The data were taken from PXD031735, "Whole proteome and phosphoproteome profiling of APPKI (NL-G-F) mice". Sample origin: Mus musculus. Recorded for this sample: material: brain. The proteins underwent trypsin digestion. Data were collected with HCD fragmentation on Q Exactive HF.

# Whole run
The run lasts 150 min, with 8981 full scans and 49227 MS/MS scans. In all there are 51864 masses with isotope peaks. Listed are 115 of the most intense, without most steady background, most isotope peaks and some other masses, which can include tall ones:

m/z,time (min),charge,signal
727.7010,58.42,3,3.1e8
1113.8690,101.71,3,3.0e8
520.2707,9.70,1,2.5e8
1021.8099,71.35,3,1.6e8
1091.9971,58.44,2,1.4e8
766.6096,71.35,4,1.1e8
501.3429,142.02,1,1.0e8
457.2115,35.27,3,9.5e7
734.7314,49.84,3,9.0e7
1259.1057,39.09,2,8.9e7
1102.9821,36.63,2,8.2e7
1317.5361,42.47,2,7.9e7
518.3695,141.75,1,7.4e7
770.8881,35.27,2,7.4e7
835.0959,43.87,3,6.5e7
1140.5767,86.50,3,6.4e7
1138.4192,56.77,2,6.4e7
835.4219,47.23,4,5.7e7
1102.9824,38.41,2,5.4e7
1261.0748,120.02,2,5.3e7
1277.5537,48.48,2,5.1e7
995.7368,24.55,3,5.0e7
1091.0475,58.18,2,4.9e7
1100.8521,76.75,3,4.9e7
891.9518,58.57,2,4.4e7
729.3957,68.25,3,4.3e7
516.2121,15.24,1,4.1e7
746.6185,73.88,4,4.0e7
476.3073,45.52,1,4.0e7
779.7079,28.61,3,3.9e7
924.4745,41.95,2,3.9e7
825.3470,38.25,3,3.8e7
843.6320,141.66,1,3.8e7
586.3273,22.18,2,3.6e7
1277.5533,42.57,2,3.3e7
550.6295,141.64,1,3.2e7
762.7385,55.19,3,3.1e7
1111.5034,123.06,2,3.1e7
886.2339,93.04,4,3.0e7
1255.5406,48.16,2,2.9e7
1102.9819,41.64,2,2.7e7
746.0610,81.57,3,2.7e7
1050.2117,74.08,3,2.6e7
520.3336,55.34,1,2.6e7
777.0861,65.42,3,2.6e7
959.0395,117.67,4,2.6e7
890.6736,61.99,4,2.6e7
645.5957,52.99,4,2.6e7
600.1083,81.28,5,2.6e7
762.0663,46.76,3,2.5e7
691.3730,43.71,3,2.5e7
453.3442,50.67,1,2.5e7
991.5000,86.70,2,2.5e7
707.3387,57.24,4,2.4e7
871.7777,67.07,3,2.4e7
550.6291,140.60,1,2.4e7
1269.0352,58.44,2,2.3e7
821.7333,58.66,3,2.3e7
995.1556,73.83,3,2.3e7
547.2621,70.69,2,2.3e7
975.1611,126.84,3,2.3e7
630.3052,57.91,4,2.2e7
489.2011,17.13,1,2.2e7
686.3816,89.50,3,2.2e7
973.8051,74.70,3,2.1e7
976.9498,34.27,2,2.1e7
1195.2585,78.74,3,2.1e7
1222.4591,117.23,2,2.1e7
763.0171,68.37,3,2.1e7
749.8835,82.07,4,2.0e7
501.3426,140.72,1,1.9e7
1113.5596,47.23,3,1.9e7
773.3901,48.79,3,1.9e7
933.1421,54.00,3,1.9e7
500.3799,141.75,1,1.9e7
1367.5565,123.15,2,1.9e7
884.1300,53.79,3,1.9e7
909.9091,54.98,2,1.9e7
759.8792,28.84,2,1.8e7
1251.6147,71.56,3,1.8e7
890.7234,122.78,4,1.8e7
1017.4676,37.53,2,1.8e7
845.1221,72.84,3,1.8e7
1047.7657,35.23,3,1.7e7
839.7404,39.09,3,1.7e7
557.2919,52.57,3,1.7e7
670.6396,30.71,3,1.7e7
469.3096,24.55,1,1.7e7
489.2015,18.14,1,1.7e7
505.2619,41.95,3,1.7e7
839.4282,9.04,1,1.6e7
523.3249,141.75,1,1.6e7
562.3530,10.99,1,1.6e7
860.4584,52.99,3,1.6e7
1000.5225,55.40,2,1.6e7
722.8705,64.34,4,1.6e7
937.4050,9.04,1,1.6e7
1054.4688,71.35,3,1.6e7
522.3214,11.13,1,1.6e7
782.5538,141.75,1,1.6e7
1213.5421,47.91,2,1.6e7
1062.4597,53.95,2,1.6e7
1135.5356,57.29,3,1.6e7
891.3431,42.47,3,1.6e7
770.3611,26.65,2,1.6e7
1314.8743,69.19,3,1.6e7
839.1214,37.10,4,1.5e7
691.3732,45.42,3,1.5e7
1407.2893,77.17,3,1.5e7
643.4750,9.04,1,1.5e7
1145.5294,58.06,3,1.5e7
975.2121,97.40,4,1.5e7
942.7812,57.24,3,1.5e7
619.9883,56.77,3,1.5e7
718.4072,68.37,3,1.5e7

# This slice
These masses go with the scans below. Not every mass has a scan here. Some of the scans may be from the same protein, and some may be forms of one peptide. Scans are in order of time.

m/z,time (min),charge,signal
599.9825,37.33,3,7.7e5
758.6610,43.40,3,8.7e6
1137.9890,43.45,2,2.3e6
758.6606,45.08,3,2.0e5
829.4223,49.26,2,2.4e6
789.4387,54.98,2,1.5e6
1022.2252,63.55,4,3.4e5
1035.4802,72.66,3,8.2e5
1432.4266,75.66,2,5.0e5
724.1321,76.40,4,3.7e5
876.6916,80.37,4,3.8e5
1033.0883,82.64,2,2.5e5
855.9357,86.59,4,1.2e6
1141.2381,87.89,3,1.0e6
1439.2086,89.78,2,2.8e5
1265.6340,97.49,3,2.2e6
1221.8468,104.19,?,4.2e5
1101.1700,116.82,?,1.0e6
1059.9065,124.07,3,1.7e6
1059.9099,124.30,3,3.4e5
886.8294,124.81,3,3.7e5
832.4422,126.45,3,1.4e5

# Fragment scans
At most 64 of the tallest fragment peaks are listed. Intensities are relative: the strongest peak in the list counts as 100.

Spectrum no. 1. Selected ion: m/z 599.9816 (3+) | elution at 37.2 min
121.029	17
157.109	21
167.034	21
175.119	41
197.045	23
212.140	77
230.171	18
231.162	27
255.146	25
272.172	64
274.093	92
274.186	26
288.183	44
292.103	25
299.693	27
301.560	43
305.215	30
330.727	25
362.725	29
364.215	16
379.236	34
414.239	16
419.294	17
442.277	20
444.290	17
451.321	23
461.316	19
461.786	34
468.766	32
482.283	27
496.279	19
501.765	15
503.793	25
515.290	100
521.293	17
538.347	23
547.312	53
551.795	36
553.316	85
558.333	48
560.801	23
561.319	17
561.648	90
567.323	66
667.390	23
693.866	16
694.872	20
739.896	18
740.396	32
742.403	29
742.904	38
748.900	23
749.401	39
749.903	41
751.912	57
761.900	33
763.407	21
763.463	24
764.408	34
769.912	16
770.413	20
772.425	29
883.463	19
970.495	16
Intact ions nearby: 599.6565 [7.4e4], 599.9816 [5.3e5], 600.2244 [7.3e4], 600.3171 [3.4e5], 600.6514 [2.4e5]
Shortlist:
* [TMTpro]-RNLS[Phospho]SEEVARPR: 85%
* [TMTpro]-RNLSS[Phospho]EEVARPR: 15%
Peak identities for the first candidate:
175.12,y(1)
272.17,y(2)
299.69,y(5)++
364.22,y(6)++
461.32,b(1)
231.16,b(1)++
288.18,b(2)++
157.11,y(1)-H2O
255.15,y(2)-NH3
482.28,y(4)-NH3
558.33,b(2)-NH3
379.24,b(4)-H3PO4++
551.80,b(7)-H3PO4++
567.32,parent-H3PO4+++
305.22,cleaved tag

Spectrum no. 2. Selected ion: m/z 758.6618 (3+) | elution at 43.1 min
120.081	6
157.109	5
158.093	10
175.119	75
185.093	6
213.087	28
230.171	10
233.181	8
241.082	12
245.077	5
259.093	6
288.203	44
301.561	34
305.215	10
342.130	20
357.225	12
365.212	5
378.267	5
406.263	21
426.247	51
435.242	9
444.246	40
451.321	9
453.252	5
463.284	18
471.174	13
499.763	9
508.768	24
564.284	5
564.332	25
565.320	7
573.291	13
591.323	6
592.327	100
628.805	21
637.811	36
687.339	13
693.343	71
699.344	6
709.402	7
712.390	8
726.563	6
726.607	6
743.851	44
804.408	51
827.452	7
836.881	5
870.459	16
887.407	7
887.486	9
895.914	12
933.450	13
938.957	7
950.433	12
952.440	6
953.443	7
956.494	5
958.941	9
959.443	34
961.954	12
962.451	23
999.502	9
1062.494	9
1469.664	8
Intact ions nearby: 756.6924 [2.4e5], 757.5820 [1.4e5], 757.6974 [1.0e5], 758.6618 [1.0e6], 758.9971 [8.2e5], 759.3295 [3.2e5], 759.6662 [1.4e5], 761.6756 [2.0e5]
Shortlist:
* [TMTpro]-TGEPDEEEGTFRS[Phospho]S[Phospho]IR: 75%
* [TMTpro]-TGEPDEEEGT[Phospho]FRSS[Phospho]IR: 20%
Peak identities for the first candidate:
175.12,y(1)
288.20,y(2)
406.26,b(1)
463.28,b(2)
592.33,b(3)
804.41,b(5)
933.45,b(6)
1062.49,b(7)
157.11,y(1)-H2O
158.09,y(1)-NH3
357.23,y(3)-H3PO4
378.27,a(1)
564.33,a(3)
342.13,int. EPD
471.17,int. FRS[Phospho]
120.08,immonium F
305.22,cleaved tag

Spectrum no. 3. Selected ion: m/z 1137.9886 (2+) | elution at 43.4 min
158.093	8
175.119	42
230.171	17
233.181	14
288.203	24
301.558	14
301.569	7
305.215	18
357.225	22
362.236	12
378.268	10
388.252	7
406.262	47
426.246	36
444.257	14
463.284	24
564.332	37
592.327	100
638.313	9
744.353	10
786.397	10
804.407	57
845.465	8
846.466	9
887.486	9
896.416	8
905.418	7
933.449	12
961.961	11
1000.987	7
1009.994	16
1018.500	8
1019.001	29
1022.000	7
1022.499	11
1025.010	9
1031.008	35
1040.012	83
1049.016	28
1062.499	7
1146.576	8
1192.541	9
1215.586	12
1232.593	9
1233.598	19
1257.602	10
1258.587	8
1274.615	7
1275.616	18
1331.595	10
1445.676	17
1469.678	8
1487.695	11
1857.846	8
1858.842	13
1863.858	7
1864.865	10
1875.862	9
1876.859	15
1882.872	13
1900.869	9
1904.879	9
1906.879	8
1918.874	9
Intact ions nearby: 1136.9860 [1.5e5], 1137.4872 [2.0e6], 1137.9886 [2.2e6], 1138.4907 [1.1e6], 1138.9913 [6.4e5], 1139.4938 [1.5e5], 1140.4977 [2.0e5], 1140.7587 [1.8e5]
Shortlist:
* [TMTpro]-TGEPDEEEGT[Phospho]FRSS[Phospho]IR as its M+1 isotope: 75%
* [TMTpro]-TGEPDEEEGT[Phospho]FRS[Phospho]SIR as its M+1 isotope: 10%
* [TMTpro]-TGEPDEEEGTFRS[Phospho]S[Phospho]IR as its M+1 isotope: 10%
Peak identities for the first candidate:
175.12,y(1)
288.20,y(2)
406.26,b(1)
463.28,b(2)
592.33,b(3)
804.41,b(5)
933.45,b(6)
1062.50,b(7)
158.09,y(1)-NH3
357.23,y(3)-H3PO4
444.26,y(4)-H3PO4
786.40,b(5)-H2O
1331.60,b(10)-H3PO4
378.27,a(1)
564.33,a(3)
305.22,cleaved tag

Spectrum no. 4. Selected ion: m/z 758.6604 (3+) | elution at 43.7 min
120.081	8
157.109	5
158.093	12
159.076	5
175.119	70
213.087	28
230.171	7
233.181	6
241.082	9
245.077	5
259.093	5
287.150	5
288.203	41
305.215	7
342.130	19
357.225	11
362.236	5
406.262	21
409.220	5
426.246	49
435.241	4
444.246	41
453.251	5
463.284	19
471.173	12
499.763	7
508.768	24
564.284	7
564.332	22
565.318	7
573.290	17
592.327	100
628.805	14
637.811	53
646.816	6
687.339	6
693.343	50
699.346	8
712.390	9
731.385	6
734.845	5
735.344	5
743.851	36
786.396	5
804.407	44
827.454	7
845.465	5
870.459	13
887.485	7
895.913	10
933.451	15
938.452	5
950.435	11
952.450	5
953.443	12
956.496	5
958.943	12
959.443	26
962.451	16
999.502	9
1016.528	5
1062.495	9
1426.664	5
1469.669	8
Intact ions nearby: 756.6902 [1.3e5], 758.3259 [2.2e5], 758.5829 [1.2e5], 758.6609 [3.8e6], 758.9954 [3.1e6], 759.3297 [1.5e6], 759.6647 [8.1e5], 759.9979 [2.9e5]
Shortlist:
* [TMTpro]-TGEPDEEEGTFRS[Phospho]S[Phospho]IR: 75%
* [TMTpro]-TGEPDEEEGT[Phospho]FRSS[Phospho]IR: 20%
Peak identities for the first candidate:
175.12,y(1)
288.20,y(2)
406.26,b(1)
463.28,b(2)
592.33,b(3)
804.41,b(5)
933.45,b(6)
1062.50,b(7)
157.11,y(1)-H2O
158.09,y(1)-NH3
357.23,y(3)-H3PO4
786.40,b(5)-H2O
564.33,a(3)
342.13,int. EPD
471.17,int. FRS[Phospho]
120.08,immonium F
305.22,cleaved tag

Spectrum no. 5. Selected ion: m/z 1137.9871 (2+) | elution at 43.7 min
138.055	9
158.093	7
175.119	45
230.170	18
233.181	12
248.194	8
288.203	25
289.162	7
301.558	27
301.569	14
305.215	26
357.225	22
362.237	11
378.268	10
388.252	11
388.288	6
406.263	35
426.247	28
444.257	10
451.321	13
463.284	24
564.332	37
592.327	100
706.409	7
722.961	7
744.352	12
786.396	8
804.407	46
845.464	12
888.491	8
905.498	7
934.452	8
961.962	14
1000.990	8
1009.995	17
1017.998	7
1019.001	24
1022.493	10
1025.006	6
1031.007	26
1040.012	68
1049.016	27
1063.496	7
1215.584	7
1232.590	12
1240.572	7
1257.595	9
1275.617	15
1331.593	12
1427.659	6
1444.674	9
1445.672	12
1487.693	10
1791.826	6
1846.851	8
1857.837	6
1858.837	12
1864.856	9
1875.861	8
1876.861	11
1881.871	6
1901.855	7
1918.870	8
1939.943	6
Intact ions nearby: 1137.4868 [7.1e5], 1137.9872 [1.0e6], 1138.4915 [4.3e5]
Shortlist:
* [TMTpro]-TGEPDEEEGT[Phospho]FRSS[Phospho]IR as its M+1 isotope: 70%
* [TMTpro]-TGEPDEEEGT[Phospho]FRS[Phospho]SIR as its M+1 isotope: 15%
* [TMTpro]-TGEPDEEEGTFRS[Phospho]S[Phospho]IR as its M+1 isotope: 10%
Peak identities for the first candidate:
175.12,y(1)
288.20,y(2)
406.26,b(1)
463.28,b(2)
592.33,b(3)
804.41,b(5)
158.09,y(1)-NH3
357.23,y(3)-H3PO4
444.26,y(4)-H3PO4
786.40,b(5)-H2O
1331.59,b(10)-H3PO4
378.27,a(1)
564.33,a(3)
305.22,cleaved tag

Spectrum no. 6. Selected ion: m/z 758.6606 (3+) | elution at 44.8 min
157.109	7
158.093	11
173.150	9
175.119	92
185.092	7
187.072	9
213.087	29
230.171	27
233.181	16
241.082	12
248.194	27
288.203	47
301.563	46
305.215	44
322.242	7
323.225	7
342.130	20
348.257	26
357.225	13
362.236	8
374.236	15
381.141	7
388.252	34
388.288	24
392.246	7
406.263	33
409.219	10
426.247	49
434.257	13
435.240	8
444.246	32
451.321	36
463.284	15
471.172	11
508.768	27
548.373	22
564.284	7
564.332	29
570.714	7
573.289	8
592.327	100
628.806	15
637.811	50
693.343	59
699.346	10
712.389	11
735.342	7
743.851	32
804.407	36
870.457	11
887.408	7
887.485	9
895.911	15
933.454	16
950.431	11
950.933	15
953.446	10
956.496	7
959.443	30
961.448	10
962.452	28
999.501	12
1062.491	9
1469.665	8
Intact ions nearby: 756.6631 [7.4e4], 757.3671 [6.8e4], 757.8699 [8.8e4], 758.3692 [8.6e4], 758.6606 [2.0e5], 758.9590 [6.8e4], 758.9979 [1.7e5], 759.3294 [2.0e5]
Shortlist:
* [TMTpro]-TGEPDEEEGTFRS[Phospho]S[Phospho]IR: 75%
* [TMTpro]-TGEPDEEEGT[Phospho]FRSS[Phospho]IR: 20%
Peak identities for the first candidate:
175.12,y(1)
288.20,y(2)
406.26,b(1)
463.28,b(2)
592.33,b(3)
804.41,b(5)
933.45,b(6)
1062.49,b(7)
157.11,y(1)-H2O
158.09,y(1)-NH3
357.23,y(3)-H3PO4
381.14,y(5)-NH3++
564.33,a(3)
342.13,int. EPD
471.17,int. FRS[Phospho]
305.22,cleaved tag

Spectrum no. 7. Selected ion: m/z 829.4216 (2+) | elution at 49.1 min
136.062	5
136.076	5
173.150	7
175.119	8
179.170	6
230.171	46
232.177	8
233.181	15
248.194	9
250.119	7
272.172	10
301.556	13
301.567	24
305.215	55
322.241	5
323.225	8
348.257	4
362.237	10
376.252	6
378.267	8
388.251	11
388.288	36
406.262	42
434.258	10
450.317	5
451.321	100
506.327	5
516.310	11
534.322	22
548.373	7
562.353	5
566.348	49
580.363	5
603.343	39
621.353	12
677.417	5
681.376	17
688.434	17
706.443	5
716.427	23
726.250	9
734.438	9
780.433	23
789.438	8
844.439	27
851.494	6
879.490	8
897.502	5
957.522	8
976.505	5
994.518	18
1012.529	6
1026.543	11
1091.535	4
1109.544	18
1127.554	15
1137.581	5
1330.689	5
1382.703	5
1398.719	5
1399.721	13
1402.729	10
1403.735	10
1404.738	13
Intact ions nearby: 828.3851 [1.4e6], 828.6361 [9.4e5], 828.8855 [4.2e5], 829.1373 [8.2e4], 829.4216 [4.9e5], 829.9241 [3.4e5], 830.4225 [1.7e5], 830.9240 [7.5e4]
Shortlist:
* [TMTpro]-TQS[Phospho]IYDDK[TMTpro]: 99%
Peak identities:
451.32,y(1)
566.35,y(2)
681.38,y(3)
844.44,y(4)
957.52,y(5)
406.26,b(1)
534.32,b(2)
1026.54,y(6)-H3PO4
516.31,b(2)-H2O
603.34,b(3)-H3PO4
716.43,b(4)-H3PO4
879.49,b(5)-H3PO4
994.52,b(6)-H3PO4
1109.54,b(7)-H3PO4
378.27,a(1)
506.33,a(2)
780.43,parent-H3PO4++
136.08,immonium Y
305.22,cleaved tag

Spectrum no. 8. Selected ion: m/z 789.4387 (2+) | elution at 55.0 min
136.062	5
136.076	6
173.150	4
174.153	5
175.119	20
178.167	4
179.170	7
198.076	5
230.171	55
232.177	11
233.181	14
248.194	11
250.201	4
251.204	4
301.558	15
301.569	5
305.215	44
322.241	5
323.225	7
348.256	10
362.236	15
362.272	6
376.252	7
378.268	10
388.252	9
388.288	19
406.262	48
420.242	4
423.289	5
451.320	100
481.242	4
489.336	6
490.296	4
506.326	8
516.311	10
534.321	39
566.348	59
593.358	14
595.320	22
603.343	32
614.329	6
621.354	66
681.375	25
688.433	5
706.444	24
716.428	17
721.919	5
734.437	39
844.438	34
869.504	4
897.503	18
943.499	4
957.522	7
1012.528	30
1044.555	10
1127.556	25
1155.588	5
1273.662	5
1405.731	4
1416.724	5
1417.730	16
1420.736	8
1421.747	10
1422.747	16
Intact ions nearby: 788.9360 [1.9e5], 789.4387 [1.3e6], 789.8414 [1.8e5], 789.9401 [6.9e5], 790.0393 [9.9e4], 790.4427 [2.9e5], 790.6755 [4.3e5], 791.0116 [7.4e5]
Compared with scan 7, this peptide measures about 79.97 Da lighter. The peaks in common include scan 7's b(1), b(2), y(1), y(2), y(3), y(4) and y(5).
Shortlist:
* [TMTpro]-TQSIYDDK[TMTpro]: 99%
Peak identities:
451.32,y(1)
566.35,y(2)
681.38,y(3)
844.44,y(4)
957.52,y(5)
1044.56,y(6)
406.26,b(1)
534.32,b(2)
621.35,b(3)
734.44,b(4)
897.50,b(5)
1012.53,b(6)
1127.56,b(7)
1155.59,y(7)-NH3
516.31,b(2)-H2O
603.34,b(3)-H2O
716.43,b(4)-H2O
378.27,a(1)
506.33,a(2)
593.36,a(3)
706.44,a(4)
869.50,a(5)
136.08,immonium Y
305.22,cleaved tag

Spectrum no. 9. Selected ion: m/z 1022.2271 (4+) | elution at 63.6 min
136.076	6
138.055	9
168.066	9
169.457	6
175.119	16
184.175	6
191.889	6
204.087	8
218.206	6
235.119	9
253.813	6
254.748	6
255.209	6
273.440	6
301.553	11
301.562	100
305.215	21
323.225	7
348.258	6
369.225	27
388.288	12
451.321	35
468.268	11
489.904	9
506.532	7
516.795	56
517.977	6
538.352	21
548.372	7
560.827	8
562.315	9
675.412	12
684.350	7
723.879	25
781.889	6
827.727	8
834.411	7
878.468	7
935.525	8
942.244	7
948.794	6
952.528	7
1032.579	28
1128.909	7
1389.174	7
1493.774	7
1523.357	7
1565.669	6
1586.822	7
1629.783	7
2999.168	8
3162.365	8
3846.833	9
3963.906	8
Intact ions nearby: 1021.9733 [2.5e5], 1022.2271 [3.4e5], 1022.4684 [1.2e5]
Shortlist:
* [TMTpro]-EK[TMTpro]DTDSTGS[Phospho]PDRDGM[Oxidation]QPS[Phospho]PHEPPYHSK[TMTpro] as its M+2 isotope: 20%
* [TMTpro]-EK[TMTpro]DTDS[Phospho]TGS[Phospho]PDRDGM[Oxidation]QPSPHEPPYHSK[TMTpro] as its M+2 isotope: 5%
* [TMTpro]-EK[TMTpro]DTDS[Phospho]TGSPDRDGM[Oxidation]QPS[Phospho]PHEPPYHSK[TMTpro] as its M+2 isotope: 5%
* [TMTpro]-EK[TMTpro]DT[Phospho]DSTGS[Phospho]PDRDGM[Oxidation]QPSPHEPPYHSK[TMTpro] as its M+2 isotope: 5%
Peak identities for the first candidate:
451.32,y(1)
538.35,y(2)
675.41,y(3)
935.53,y(5)
468.27,y(5)++
1032.58,y(6)
516.80,y(6)++
136.08,immonium Y
305.22,cleaved tag

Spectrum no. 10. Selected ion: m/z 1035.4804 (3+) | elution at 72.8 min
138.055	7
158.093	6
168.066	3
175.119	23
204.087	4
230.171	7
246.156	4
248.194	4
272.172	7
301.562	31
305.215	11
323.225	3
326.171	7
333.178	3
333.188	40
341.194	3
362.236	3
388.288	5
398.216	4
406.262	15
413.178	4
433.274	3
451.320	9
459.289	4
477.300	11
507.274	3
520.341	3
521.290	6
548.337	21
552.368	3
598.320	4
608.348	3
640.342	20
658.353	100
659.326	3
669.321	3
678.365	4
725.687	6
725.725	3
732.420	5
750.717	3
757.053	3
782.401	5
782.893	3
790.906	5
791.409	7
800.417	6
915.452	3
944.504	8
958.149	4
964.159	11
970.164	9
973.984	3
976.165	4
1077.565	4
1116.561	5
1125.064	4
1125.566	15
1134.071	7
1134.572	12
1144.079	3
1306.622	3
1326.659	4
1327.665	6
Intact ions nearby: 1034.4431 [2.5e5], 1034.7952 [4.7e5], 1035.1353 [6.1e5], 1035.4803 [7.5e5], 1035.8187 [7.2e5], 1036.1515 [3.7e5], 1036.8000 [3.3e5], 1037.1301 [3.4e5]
Shortlist:
* [TMTpro]-TAAPSPDRRDS[Phospho]AS[Phospho]PGAASGLDPLDSAR as its M+2 isotope: 75%
* [TMTpro]-TAAPSPDRRDSAS[Phospho]PGAAS[Phospho]GLDPLDSAR as its M+2 isotope: 10%
Peak identities for the first candidate:
175.12,y(1)
246.16,y(2)
333.19,y(3)
658.35,y(6)
1326.66,y(14)
406.26,b(1)
477.30,b(2)
548.34,b(3)
732.42,b(5)
944.50,b(7)
158.09,y(1)-NH3
640.34,y(6)-H2O
459.29,b(2)-H2O
520.34,a(3)
326.17,int. LDP
305.22,cleaved tag
1327.67,y(14) iso1

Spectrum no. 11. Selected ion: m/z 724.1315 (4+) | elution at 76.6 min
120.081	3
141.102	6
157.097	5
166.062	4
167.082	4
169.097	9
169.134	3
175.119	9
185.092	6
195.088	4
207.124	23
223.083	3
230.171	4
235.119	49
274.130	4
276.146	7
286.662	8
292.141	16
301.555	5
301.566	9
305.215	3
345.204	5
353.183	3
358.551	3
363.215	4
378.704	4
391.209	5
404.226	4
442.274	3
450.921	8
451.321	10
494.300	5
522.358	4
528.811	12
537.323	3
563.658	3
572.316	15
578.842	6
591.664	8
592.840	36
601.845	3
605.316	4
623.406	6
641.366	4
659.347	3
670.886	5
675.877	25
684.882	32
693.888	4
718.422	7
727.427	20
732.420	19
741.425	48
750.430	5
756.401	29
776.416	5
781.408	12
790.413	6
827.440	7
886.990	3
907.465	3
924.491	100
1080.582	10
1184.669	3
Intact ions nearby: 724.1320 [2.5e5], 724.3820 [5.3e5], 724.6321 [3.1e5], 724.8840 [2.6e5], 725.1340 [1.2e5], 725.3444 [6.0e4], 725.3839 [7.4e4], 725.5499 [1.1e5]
Shortlist:
* [TMTpro]-ASRPLSAS[Phospho]QPSLPHGVPAPSPAASAR: 85%
* [TMTpro]-ASRPLS[Phospho]ASQPSLPHGVPAPSPAASAR: 10%
* [TMTpro]-AS[Phospho]RPLSASQPSLPHGVPAPSPAASAR: 5%
Peak identities for the first candidate:
175.12,y(1)
404.23,y(4)
572.32,y(6)
286.66,y(6)++
659.35,y(7)
756.40,y(8)
378.70,y(8)++
827.44,y(9)
924.49,y(10)
1080.58,y(12)
494.30,b(7)++
790.41,b(12)++
907.47,b(14)++
605.32,b(14)+++
528.81,b(8)-H3PO4++
1184.67,b(9)-H3PO4
592.84,b(9)-H3PO4++
641.37,b(10)-H3PO4++
684.88,b(11)-H3PO4++
741.43,b(12)-H3PO4++
781.41,b(12)-H2O++
886.99,b(15)-H3PO4++
141.10,int. PA-CO
157.10,int. GV
167.08,int. PS-H2O
169.10,int. PA
185.09,int. PS
195.09,int. HG
207.12,int. PH-CO
235.12,int. PH
292.14,int. PHG
353.18,int. PAPS
391.21,int. PHGV
305.22,cleaved tag

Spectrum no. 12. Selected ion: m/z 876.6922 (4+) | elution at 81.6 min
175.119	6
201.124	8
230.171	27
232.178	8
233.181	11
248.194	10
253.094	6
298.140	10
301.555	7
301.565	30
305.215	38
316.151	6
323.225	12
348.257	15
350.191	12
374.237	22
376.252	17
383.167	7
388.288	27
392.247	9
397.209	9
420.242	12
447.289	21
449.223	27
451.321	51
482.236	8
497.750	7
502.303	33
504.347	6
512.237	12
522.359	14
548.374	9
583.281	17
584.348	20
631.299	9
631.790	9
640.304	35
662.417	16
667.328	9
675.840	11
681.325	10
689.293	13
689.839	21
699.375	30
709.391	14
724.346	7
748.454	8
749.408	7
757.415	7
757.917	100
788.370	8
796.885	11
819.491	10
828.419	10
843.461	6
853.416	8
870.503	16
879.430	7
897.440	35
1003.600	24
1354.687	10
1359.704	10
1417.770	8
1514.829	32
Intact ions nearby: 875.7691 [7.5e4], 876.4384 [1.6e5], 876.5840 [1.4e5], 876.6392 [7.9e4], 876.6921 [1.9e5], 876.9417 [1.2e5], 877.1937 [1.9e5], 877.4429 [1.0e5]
Shortlist:
* [TMTpro]-AAHDES[Phospho]PGNNVVDISVPPTTDGQRPNK[TMTpro]: 99%
Peak identities:
451.32,y(1)
662.42,y(3)
1003.60,y(6)
502.30,y(6)++
1417.77,y(10)
709.39,y(10)++
1514.83,y(11)
757.92,y(11)++
376.25,b(1)
447.29,b(2)
584.35,b(3)
699.38,b(4)
350.19,b(4)++
828.42,b(5)
689.29,b(10)++
749.41,y(11)-NH3++
897.44,b(6)-H3PO4
449.22,b(6)-H3PO4++
497.75,b(7)-H3PO4++
583.28,b(9)-H3PO4++
640.30,b(10)-H3PO4++
689.84,b(11)-H3PO4++
796.89,b(13)-H3PO4++
348.26,a(1)
201.12,int. IS
253.09,int. HD
298.14,int. DIS-H2O
316.15,int. DIS
383.17,int. PGNN
397.21,int. PPTT
482.24,int. PGNNV
512.24,int. PPTTD
305.22,cleaved tag

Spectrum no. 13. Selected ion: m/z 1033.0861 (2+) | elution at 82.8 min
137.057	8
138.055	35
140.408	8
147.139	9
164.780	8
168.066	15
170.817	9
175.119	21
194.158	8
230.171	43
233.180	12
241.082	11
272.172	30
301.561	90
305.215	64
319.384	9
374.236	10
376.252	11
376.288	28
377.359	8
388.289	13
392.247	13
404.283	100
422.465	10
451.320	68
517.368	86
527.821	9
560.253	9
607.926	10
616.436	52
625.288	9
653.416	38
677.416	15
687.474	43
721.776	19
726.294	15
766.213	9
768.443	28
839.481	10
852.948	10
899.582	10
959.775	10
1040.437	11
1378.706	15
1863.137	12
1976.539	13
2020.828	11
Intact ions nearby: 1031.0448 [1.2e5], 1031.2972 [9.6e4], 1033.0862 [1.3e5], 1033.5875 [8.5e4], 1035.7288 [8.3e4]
Shortlist:
* [TMTpro]-VLVAPPSEEAN[Deamidated]TTK[TMTpro]: 99%
Peak identities:
451.32,y(1)
653.42,y(3)
768.44,y(4)
839.48,y(5)
1378.71,y(10)
404.28,b(1)
517.37,b(2)
616.44,b(3)
687.47,b(4)
376.29,a(1)
305.22,cleaved tag

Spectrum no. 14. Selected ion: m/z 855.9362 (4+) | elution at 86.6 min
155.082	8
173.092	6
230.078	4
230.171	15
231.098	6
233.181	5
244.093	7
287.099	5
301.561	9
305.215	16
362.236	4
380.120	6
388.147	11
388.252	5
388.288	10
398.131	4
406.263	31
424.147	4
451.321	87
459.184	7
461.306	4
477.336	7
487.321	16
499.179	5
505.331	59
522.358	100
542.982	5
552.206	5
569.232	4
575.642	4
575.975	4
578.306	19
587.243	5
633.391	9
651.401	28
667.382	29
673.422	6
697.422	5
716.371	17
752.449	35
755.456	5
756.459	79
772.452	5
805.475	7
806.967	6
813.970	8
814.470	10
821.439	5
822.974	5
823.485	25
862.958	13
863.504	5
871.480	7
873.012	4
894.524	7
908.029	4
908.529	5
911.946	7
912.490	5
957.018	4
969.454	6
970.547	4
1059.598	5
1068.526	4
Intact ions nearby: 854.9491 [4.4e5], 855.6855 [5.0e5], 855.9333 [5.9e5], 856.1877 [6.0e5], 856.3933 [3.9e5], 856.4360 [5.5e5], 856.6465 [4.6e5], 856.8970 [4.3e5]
Shortlist:
* [TMTpro]-TVPAT[Phospho]PPRTGS[Phospho]PLTVATGNDQAATEAK[TMTpro] as its M+1 isotope: 85%
* [TMTpro]-TVPAT[Phospho]PPRT[Phospho]GSPLTVATGNDQAATEAK[TMTpro] as its M+1 isotope: 10%
Peak identities for the first candidate:
451.32,y(1)
522.36,y(2)
651.40,y(3)
752.45,y(4)
823.49,y(5)
894.52,y(6)
406.26,b(1)
505.33,b(2)
673.42,b(4)
633.39,y(3)-H2O
805.48,y(5)-H2O
487.32,b(2)-H2O
756.46,b(5)-H3PO4
716.37,b(11)-H3PO4++
821.44,b(13)-H3PO4++
911.95,b(14)-H2O++
957.02,b(16)-H3PO4++
477.34,a(2)
155.08,int. AT-H2O
173.09,int. AT
230.08,int. ND
231.10,int. TE
244.09,int. DQ
287.10,int. GND
388.15,int. TGND
305.22,cleaved tag

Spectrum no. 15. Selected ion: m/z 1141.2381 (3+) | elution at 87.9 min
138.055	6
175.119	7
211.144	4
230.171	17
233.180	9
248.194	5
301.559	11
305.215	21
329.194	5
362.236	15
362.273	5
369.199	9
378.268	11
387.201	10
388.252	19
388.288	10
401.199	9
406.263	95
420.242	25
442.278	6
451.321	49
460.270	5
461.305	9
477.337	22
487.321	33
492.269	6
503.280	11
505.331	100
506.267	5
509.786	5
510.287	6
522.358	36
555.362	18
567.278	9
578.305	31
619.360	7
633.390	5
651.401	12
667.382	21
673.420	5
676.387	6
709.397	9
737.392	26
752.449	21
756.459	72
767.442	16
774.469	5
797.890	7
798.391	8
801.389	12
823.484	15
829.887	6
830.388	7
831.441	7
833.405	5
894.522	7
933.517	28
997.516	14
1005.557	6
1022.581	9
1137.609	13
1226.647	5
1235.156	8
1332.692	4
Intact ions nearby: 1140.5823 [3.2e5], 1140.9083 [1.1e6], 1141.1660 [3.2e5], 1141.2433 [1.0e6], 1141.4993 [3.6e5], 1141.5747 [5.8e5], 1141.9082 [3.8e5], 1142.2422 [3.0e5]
Shortlist:
* [TMTpro]-TVPATPPRT[Phospho]GSPLTVAT[Phospho]GN[Deamidated]DQAATEAK[TMTpro] as its M+1 isotope: 50%
* [TMTpro]-TVPATPPRTGS[Phospho]PLTVAT[Phospho]GNDQAATEAK[TMTpro] as its M+2 isotope: 15%
* [TMTpro]-TVPATPPRTGS[Phospho]PLT[Phospho]VATGNDQAATEAK[TMTpro] as its M+2 isotope: 15%
Peak identities for the first candidate:
451.32,y(1)
522.36,y(2)
651.40,y(3)
752.45,y(4)
823.48,y(5)
894.52,y(6)
1022.58,y(7)
1137.61,y(8)
406.26,b(1)
505.33,b(2)
673.42,b(4)
774.47,b(5)
633.39,y(3)-H2O
1005.56,y(7)-NH3
503.28,y(7)-NH3++
487.32,b(2)-H2O
756.46,b(5)-H2O
676.39,b(11)-H3PO4++
378.27,a(1)
477.34,a(2)
211.14,int. PL
305.22,cleaved tag

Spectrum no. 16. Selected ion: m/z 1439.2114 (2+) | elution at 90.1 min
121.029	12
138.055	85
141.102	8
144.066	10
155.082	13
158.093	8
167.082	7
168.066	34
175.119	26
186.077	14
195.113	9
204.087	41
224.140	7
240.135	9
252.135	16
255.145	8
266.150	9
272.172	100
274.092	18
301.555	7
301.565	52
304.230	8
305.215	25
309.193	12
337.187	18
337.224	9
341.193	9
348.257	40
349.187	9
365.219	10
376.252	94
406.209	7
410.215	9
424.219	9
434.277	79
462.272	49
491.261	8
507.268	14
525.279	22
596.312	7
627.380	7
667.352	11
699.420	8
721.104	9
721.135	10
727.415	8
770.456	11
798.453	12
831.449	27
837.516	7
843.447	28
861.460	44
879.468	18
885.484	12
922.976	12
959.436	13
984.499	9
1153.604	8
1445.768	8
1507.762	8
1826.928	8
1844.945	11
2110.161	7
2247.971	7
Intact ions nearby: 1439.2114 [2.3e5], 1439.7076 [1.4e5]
Shortlist:
* [TMTpro]-APPGPLPPAAS[Phospho]PGPPAASPPAAPSS[Phospho]PR as its M+1 isotope: 45%
* [TMTpro]-APPGPLPPAASPGPPAAS[Phospho]PPAAPSS[Phospho]PR as its M+1 isotope: 45%
Peak identities for the first candidate:
175.12,y(1)
272.17,y(2)
959.44,y(9)
376.25,b(1)
627.38,b(4)
837.52,b(6)
158.09,y(1)-NH3
255.15,y(2)-NH3
341.19,y(3)-H3PO4
525.28,y(5)-H3PO4
596.31,y(6)-H3PO4
667.35,y(7)-H3PO4
861.46,y(9)-H3PO4
348.26,a(1)
240.14,int. PAA
252.14,int. PPG
266.15,int. PPA
337.19,int. PPAA
349.19,int. PPGP
365.22,int. PGPL
424.22,int. PPAAS
462.27,int. PPGPL
491.26,int. PGPPAA
305.22,cleaved tag

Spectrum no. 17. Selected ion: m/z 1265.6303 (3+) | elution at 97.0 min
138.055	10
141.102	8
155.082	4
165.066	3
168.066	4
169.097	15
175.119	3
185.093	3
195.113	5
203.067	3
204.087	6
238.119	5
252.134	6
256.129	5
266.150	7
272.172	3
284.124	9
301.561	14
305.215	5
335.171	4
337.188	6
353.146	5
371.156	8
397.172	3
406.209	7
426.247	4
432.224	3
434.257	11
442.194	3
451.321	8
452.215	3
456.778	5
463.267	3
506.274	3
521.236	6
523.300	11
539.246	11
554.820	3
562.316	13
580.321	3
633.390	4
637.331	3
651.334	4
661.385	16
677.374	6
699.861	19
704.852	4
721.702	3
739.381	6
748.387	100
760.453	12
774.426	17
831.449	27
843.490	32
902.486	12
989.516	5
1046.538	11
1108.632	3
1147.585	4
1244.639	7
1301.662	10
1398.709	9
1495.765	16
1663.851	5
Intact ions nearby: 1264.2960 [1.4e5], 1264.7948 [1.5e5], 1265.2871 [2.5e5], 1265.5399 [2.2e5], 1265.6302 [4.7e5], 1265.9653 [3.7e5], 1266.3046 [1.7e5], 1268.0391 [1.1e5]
Shortlist:
* [TMTpro]-EQVVT[Phospho]PPAASDIPADSPAPAPPGPTGSAGPPGPPGPR as its M+1 isotope: 95%
Peak identities:
175.12,y(1)
272.17,y(2)
426.25,y(4)
523.30,y(5)
580.32,y(6)
677.37,y(7)
774.43,y(8)
831.45,y(9)
902.49,y(10)
989.52,y(11)
1046.54,y(12)
1147.59,y(13)
1244.64,y(14)
1301.66,y(15)
651.33,y(15)++
1398.71,y(16)
699.86,y(16)++
1495.77,y(17)
748.39,y(17)++
1663.85,y(19)
434.26,b(1)
562.32,b(2)
661.39,b(3)
760.45,b(4)
506.27,y(5)-NH3
739.38,y(17)-H2O++
843.49,b(5)-H3PO4
1108.63,b(8)-H3PO4
633.39,a(3)
141.10,int. PA-CO
155.08,int. PG
169.10,int. PA
185.09,int. SP
195.11,int. PP
203.07,int. SD
238.12,int. SPA-H2O
252.13,int. PPG
256.13,int. SPA
266.15,int. PPA
284.12,int. PAD
337.19,int. PPAA
371.16,int. PADS
406.21,int. PGPPG
442.19,int. PAASD
539.25,int. PPAASD
305.22,cleaved tag

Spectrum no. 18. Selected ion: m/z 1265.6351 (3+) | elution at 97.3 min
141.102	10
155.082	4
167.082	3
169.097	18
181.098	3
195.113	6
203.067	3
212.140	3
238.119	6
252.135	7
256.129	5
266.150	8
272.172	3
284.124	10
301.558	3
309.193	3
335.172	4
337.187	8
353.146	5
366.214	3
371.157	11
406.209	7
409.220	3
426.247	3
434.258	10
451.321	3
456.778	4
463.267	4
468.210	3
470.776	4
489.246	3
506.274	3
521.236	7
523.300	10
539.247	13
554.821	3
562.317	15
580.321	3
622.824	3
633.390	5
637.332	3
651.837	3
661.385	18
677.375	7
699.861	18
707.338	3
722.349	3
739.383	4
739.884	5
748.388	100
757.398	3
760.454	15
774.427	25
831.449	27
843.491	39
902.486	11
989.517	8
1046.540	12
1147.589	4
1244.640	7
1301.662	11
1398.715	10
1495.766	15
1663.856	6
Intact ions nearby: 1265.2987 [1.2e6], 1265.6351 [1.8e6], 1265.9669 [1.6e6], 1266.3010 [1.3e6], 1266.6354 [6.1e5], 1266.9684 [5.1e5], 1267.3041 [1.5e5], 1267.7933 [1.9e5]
Shortlist:
* [TMTpro]-EQVVT[Phospho]PPAASDIPADSPAPAPPGPTGSAGPPGPPGPR as its M+1 isotope: 98%
Peak identities:
272.17,y(2)
426.25,y(4)
523.30,y(5)
580.32,y(6)
677.38,y(7)
774.43,y(8)
831.45,y(9)
902.49,y(10)
989.52,y(11)
1046.54,y(12)
1147.59,y(13)
1244.64,y(14)
622.82,y(14)++
1301.66,y(15)
1398.72,y(16)
699.86,y(16)++
1495.77,y(17)
748.39,y(17)++
1663.86,y(19)
434.26,b(1)
562.32,b(2)
661.39,b(3)
760.45,b(4)
409.22,y(4)-NH3
506.27,y(5)-NH3
757.40,y(8)-NH3
739.38,y(17)-H2O++
843.49,b(5)-H3PO4
633.39,a(3)
141.10,int. PA-CO
155.08,int. PG
169.10,int. PA
195.11,int. PP
203.07,int. SD
238.12,int. SPA-H2O
252.14,int. PPG
256.13,int. SPA
266.15,int. PPA
284.12,int. PAD
337.19,int. PPAA
371.16,int. PADS
406.21,int. PGPPG
468.21,int. PADSP
539.25,int. PPAASD
739.88,y(17)-H2O++ iso1

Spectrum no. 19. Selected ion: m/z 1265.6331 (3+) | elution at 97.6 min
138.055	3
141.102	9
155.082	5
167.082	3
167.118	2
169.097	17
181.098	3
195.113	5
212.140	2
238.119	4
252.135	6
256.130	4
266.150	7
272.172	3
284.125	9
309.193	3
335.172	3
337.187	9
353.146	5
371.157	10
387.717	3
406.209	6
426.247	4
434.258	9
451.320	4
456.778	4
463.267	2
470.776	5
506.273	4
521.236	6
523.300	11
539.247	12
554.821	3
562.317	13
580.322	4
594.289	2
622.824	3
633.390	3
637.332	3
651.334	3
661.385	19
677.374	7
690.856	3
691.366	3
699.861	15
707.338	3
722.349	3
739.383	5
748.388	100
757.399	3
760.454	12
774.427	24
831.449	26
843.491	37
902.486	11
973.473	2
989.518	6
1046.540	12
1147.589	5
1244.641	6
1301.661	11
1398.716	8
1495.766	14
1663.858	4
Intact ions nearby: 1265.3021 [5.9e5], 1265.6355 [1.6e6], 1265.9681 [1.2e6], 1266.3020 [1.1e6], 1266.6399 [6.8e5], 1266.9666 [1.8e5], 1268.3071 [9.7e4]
Shortlist:
* [TMTpro]-EQVVT[Phospho]PPAASDIPADSPAPAPPGPTGSAGPPGPPGPR as its M+1 isotope: 99%
Peak identities:
272.17,y(2)
426.25,y(4)
523.30,y(5)
580.32,y(6)
677.37,y(7)
774.43,y(8)
387.72,y(8)++
831.45,y(9)
902.49,y(10)
989.52,y(11)
1046.54,y(12)
1147.59,y(13)
1244.64,y(14)
622.82,y(14)++
1301.66,y(15)
651.33,y(15)++
1398.72,y(16)
699.86,y(16)++
1495.77,y(17)
748.39,y(17)++
1663.86,y(19)
434.26,b(1)
562.32,b(2)
661.39,b(3)
760.45,b(4)
506.27,y(5)-NH3
757.40,y(8)-NH3
690.86,y(16)-H2O++
739.38,y(17)-H2O++
843.49,b(5)-H3PO4
633.39,a(3)
141.10,int. PA-CO
155.08,int. PG
167.12,int. PP-CO
169.10,int. PA
195.11,int. PP
238.12,int. SPA-H2O
252.14,int. PPG
256.13,int. SPA
266.15,int. PPA
284.13,int. PAD
337.19,int. PPAA
371.16,int. PADS
406.21,int. PGPPG
539.25,int. PPAASD

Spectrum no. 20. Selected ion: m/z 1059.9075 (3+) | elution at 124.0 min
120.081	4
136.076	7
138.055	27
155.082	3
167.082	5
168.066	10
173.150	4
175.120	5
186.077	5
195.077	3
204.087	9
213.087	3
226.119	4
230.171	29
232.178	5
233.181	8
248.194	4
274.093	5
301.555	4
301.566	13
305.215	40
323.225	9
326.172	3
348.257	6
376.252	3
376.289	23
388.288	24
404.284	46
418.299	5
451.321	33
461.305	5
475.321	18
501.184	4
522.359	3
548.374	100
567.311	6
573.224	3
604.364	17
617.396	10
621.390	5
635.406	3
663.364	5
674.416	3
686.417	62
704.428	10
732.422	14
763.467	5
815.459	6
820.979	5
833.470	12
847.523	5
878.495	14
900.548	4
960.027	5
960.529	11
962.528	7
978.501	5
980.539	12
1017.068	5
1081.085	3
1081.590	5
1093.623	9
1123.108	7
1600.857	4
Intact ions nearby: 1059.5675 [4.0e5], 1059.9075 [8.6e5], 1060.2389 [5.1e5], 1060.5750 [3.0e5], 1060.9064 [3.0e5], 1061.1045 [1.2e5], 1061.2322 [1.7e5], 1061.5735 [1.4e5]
Shortlist:
* [TMTpro]-VAEQTFIK[TMTpro]DDYLETLS[Phospho]SPK[TMTpro] as its M+1 isotope: 55%
* [TMTpro]-VAEQTFIK[TMTpro]DDYLETLSS[Phospho]PK[TMTpro] as its M+1 isotope: 35%
* [TMTpro]-VAEQTFIK[TMTpro]DDYLET[Phospho]LSSPK[TMTpro] as its M+1 isotope: 10%
Peak identities for the first candidate:
451.32,y(1)
548.37,y(2)
635.41,y(3)
404.28,b(1)
475.32,b(2)
604.36,b(3)
732.42,b(4)
833.47,b(5)
980.54,b(6)
1093.62,b(7)
763.47,b(8)++
820.98,b(9)++
878.50,b(10)++
960.03,b(11)++
1081.09,b(13)++
617.40,y(3)-H2O
704.43,y(4)-H3PO4
815.46,b(5)-H2O
962.53,b(6)-H2O
1123.11,b(14)-NH3++
376.29,a(1)
663.36,int. K[TMTpro]DD
120.08,immonium F
136.08,immonium Y
305.22,cleaved tag
960.53,b(11)++ iso1
1081.59,b(13)++ iso1

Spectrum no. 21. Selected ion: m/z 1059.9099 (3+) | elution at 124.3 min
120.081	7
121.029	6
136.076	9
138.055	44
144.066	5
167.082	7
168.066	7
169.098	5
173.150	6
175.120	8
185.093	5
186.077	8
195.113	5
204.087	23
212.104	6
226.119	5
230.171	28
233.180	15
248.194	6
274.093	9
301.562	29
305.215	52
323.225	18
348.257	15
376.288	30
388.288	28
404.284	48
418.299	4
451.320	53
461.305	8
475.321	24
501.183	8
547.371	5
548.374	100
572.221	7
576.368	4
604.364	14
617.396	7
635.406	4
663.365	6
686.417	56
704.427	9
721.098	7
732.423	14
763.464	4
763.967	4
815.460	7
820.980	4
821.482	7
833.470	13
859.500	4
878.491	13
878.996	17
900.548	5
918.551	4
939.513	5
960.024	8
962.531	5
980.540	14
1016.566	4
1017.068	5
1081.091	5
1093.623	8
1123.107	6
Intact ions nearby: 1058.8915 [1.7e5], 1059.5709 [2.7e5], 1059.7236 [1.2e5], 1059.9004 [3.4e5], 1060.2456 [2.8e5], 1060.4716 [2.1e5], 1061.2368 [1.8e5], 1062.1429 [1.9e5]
Shortlist:
* [TMTpro]-VAEQTFIK[TMTpro]DDYLETLS[Phospho]SPK[TMTpro] as its M+1 isotope: 65%
* [TMTpro]-VAEQTFIK[TMTpro]DDYLETLSS[Phospho]PK[TMTpro] as its M+1 isotope: 20%
* [TMTpro]-VAEQTFIK[TMTpro]DDYLET[Phospho]LSSPK[TMTpro] as its M+1 isotope: 15%
Peak identities for the first candidate:
451.32,y(1)
548.37,y(2)
635.41,y(3)
404.28,b(1)
475.32,b(2)
604.36,b(3)
732.42,b(4)
833.47,b(5)
980.54,b(6)
1093.62,b(7)
763.46,b(8)++
820.98,b(9)++
878.49,b(10)++
960.02,b(11)++
1016.57,b(12)++
1081.09,b(13)++
617.40,y(3)-H2O
704.43,y(4)-H3PO4
918.55,y(6)-H3PO4
815.46,b(5)-H2O
962.53,b(6)-H2O
1123.11,b(14)-NH3++
376.29,a(1)
576.37,a(3)
167.08,int. SP-H2O
185.09,int. SP
663.37,int. K[TMTpro]DD
120.08,immonium F
136.08,immonium Y
305.22,cleaved tag
763.97,b(8)++ iso1
821.48,b(9)++ iso1
879.00,b(10)++ iso1
1017.07,b(12)++ iso1

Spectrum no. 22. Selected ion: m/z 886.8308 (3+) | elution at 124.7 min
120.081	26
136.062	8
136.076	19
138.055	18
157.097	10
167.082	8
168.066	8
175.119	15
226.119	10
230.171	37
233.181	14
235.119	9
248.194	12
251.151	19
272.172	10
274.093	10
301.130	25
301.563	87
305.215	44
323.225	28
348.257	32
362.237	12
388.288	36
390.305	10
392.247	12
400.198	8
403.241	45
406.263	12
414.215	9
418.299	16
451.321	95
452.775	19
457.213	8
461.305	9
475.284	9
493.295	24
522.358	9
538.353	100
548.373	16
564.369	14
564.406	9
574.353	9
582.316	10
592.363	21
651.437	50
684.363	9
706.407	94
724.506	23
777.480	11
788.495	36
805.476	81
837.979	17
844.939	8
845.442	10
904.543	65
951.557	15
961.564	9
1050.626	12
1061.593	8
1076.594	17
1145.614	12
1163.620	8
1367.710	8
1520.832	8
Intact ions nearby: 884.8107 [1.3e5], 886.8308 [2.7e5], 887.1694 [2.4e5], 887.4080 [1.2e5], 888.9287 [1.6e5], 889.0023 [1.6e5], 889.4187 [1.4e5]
Shortlist:
* [TMTpro]-TSVNVVGDSFGAGIVYHLSK[TMTpro]: 99%
Peak identities:
451.32,y(1)
538.35,y(2)
651.44,y(3)
788.50,y(4)
951.56,y(5)
1050.63,y(6)
406.26,b(1)
493.30,b(2)
592.36,b(3)
706.41,b(4)
805.48,b(5)
904.54,b(6)
961.56,b(7)
1076.59,b(8)
1163.62,b(9)
1367.71,b(11)
475.28,b(2)-H2O
574.35,b(3)-H2O
1145.61,b(9)-H2O
564.37,a(3)
777.48,a(5)
157.10,int. VG
251.15,int. HL
301.13,int. YH
400.20,int. VYH
414.22,int. YHL
120.08,immonium F
136.08,immonium Y
305.22,cleaved tag

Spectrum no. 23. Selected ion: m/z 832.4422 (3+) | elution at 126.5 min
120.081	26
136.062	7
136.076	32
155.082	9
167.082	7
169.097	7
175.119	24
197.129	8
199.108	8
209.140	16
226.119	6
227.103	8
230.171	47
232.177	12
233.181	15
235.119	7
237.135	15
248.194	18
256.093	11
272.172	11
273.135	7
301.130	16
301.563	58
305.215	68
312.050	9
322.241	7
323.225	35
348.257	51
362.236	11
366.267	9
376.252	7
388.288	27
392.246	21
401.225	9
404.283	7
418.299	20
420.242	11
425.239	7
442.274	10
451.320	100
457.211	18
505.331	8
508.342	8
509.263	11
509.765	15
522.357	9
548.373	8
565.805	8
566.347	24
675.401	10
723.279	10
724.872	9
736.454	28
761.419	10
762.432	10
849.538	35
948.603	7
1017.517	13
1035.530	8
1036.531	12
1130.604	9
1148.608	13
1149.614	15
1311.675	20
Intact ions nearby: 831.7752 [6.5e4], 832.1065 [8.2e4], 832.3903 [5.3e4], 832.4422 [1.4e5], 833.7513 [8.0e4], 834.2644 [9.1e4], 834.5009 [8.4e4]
Shortlist: unidentified

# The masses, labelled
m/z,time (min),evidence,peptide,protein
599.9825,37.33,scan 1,[TMTpro]-RNLS[Phospho]SEEVARPR (site uncertain),Sgip1
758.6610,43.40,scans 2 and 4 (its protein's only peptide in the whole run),[TMTpro]-TGEPDEEEGTFRS[Phospho]S[Phospho]IR (site uncertain),Fxyd1 (rests on one peptide)
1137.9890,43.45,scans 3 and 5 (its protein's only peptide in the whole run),[TMTpro]-TGEPDEEEGT[Phospho]FRSS[Phospho]IR as its M+1 isotope (site uncertain),Fxyd1 (rests on one peptide)
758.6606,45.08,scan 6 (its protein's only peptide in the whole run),[TMTpro]-TGEPDEEEGTFRS[Phospho]S[Phospho]IR (site uncertain),Fxyd1 (rests on one peptide)
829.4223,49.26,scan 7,[TMTpro]-TQS[Phospho]IYDDK[TMTpro],Slc1a2
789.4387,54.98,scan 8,[TMTpro]-TQSIYDDK[TMTpro],Slc1a2
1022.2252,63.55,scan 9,[TMTpro]-EK[TMTpro]DTDSTGS[Phospho]PDRDGM[Oxidation]QPS[Phospho]PHEPPYHSK[TMTpro] as its M+2 isotope (only a guess),"Sgip1, if the peptide is right"
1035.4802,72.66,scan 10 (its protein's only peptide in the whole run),[TMTpro]-TAAPSPDRRDS[Phospho]AS[Phospho]PGAASGLDPLDSAR as its M+2 isotope (site uncertain),Hcn2 (rests on one peptide)
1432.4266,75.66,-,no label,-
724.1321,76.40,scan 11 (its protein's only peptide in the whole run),[TMTpro]-ASRPLSAS[Phospho]QPSLPHGVPAPSPAASAR (site uncertain),Hcn2 (rests on one peptide)
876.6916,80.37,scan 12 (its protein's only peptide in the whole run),[TMTpro]-AAHDES[Phospho]PGNNVVDISVPPTTDGQRPNK[TMTpro],Rab11b (rests on one peptide)
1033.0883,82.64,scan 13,[TMTpro]-VLVAPPSEEAN[Deamidated]TTK[TMTpro],Slc1a2
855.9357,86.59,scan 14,[TMTpro]-TVPAT[Phospho]PPRTGS[Phospho]PLTVATGNDQAATEAK[TMTpro] as its M+1 isotope (site uncertain),Sgip1
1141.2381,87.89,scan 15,[TMTpro]-TVPATPPRT[Phospho]GSPLTVAT[Phospho]GN[Deamidated]DQAATEAK[TMTpro] as its M+1 isotope (uncertain),"Sgip1, if the peptide is right"
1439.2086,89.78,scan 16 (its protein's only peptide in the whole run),[TMTpro]-APPGPLPPAAS[Phospho]PGPPAASPPAAPSS[Phospho]PR as its M+1 isotope (site uncertain),Hcn2 (rests on one peptide)
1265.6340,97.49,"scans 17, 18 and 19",[TMTpro]-EQVVT[Phospho]PPAASDIPADSPAPAPPGPTGSAGPPGPPGPR as its M+1 isotope,Sgip1
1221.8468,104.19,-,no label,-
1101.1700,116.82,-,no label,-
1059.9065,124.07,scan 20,[TMTpro]-VAEQTFIK[TMTpro]DDYLETLS[Phospho]SPK[TMTpro] as its M+1 isotope (site uncertain),Sgip1
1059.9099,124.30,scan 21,[TMTpro]-VAEQTFIK[TMTpro]DDYLETLS[Phospho]SPK[TMTpro] as its M+1 isotope (site uncertain),Sgip1
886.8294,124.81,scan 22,[TMTpro]-TSVNVVGDSFGAGIVYHLSK[TMTpro],Slc1a2
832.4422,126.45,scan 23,no label,-

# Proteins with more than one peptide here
- Scans 1, 14, 17, 18, 19, 20 and 21: 4 peptides of SH3-containing GRB2-like protein 3-interacting protein 1 (Sgip1, Q8VD37). These scans cover residues 166-177, 255-281, 331-367 and 382-400 of its 806 residues. Scans 9 and 15 may belong here too.
- Scans 7, 8, 13 and 22: 3 peptides of Excitatory amino acid transporter 2 (Slc1a2, P43006). These scans cover residues 195-208, 478-497 and 518-525 of its 572 residues.
- Scans 10, 11 and 16: 3 peptides of Potassium/sodium hyperpolarization-activated cyclic nucleotide-gated channel 2 (Hcn2, O88703). These scans cover residues 733-759, 788-813 and 830-856 of its 863 residues.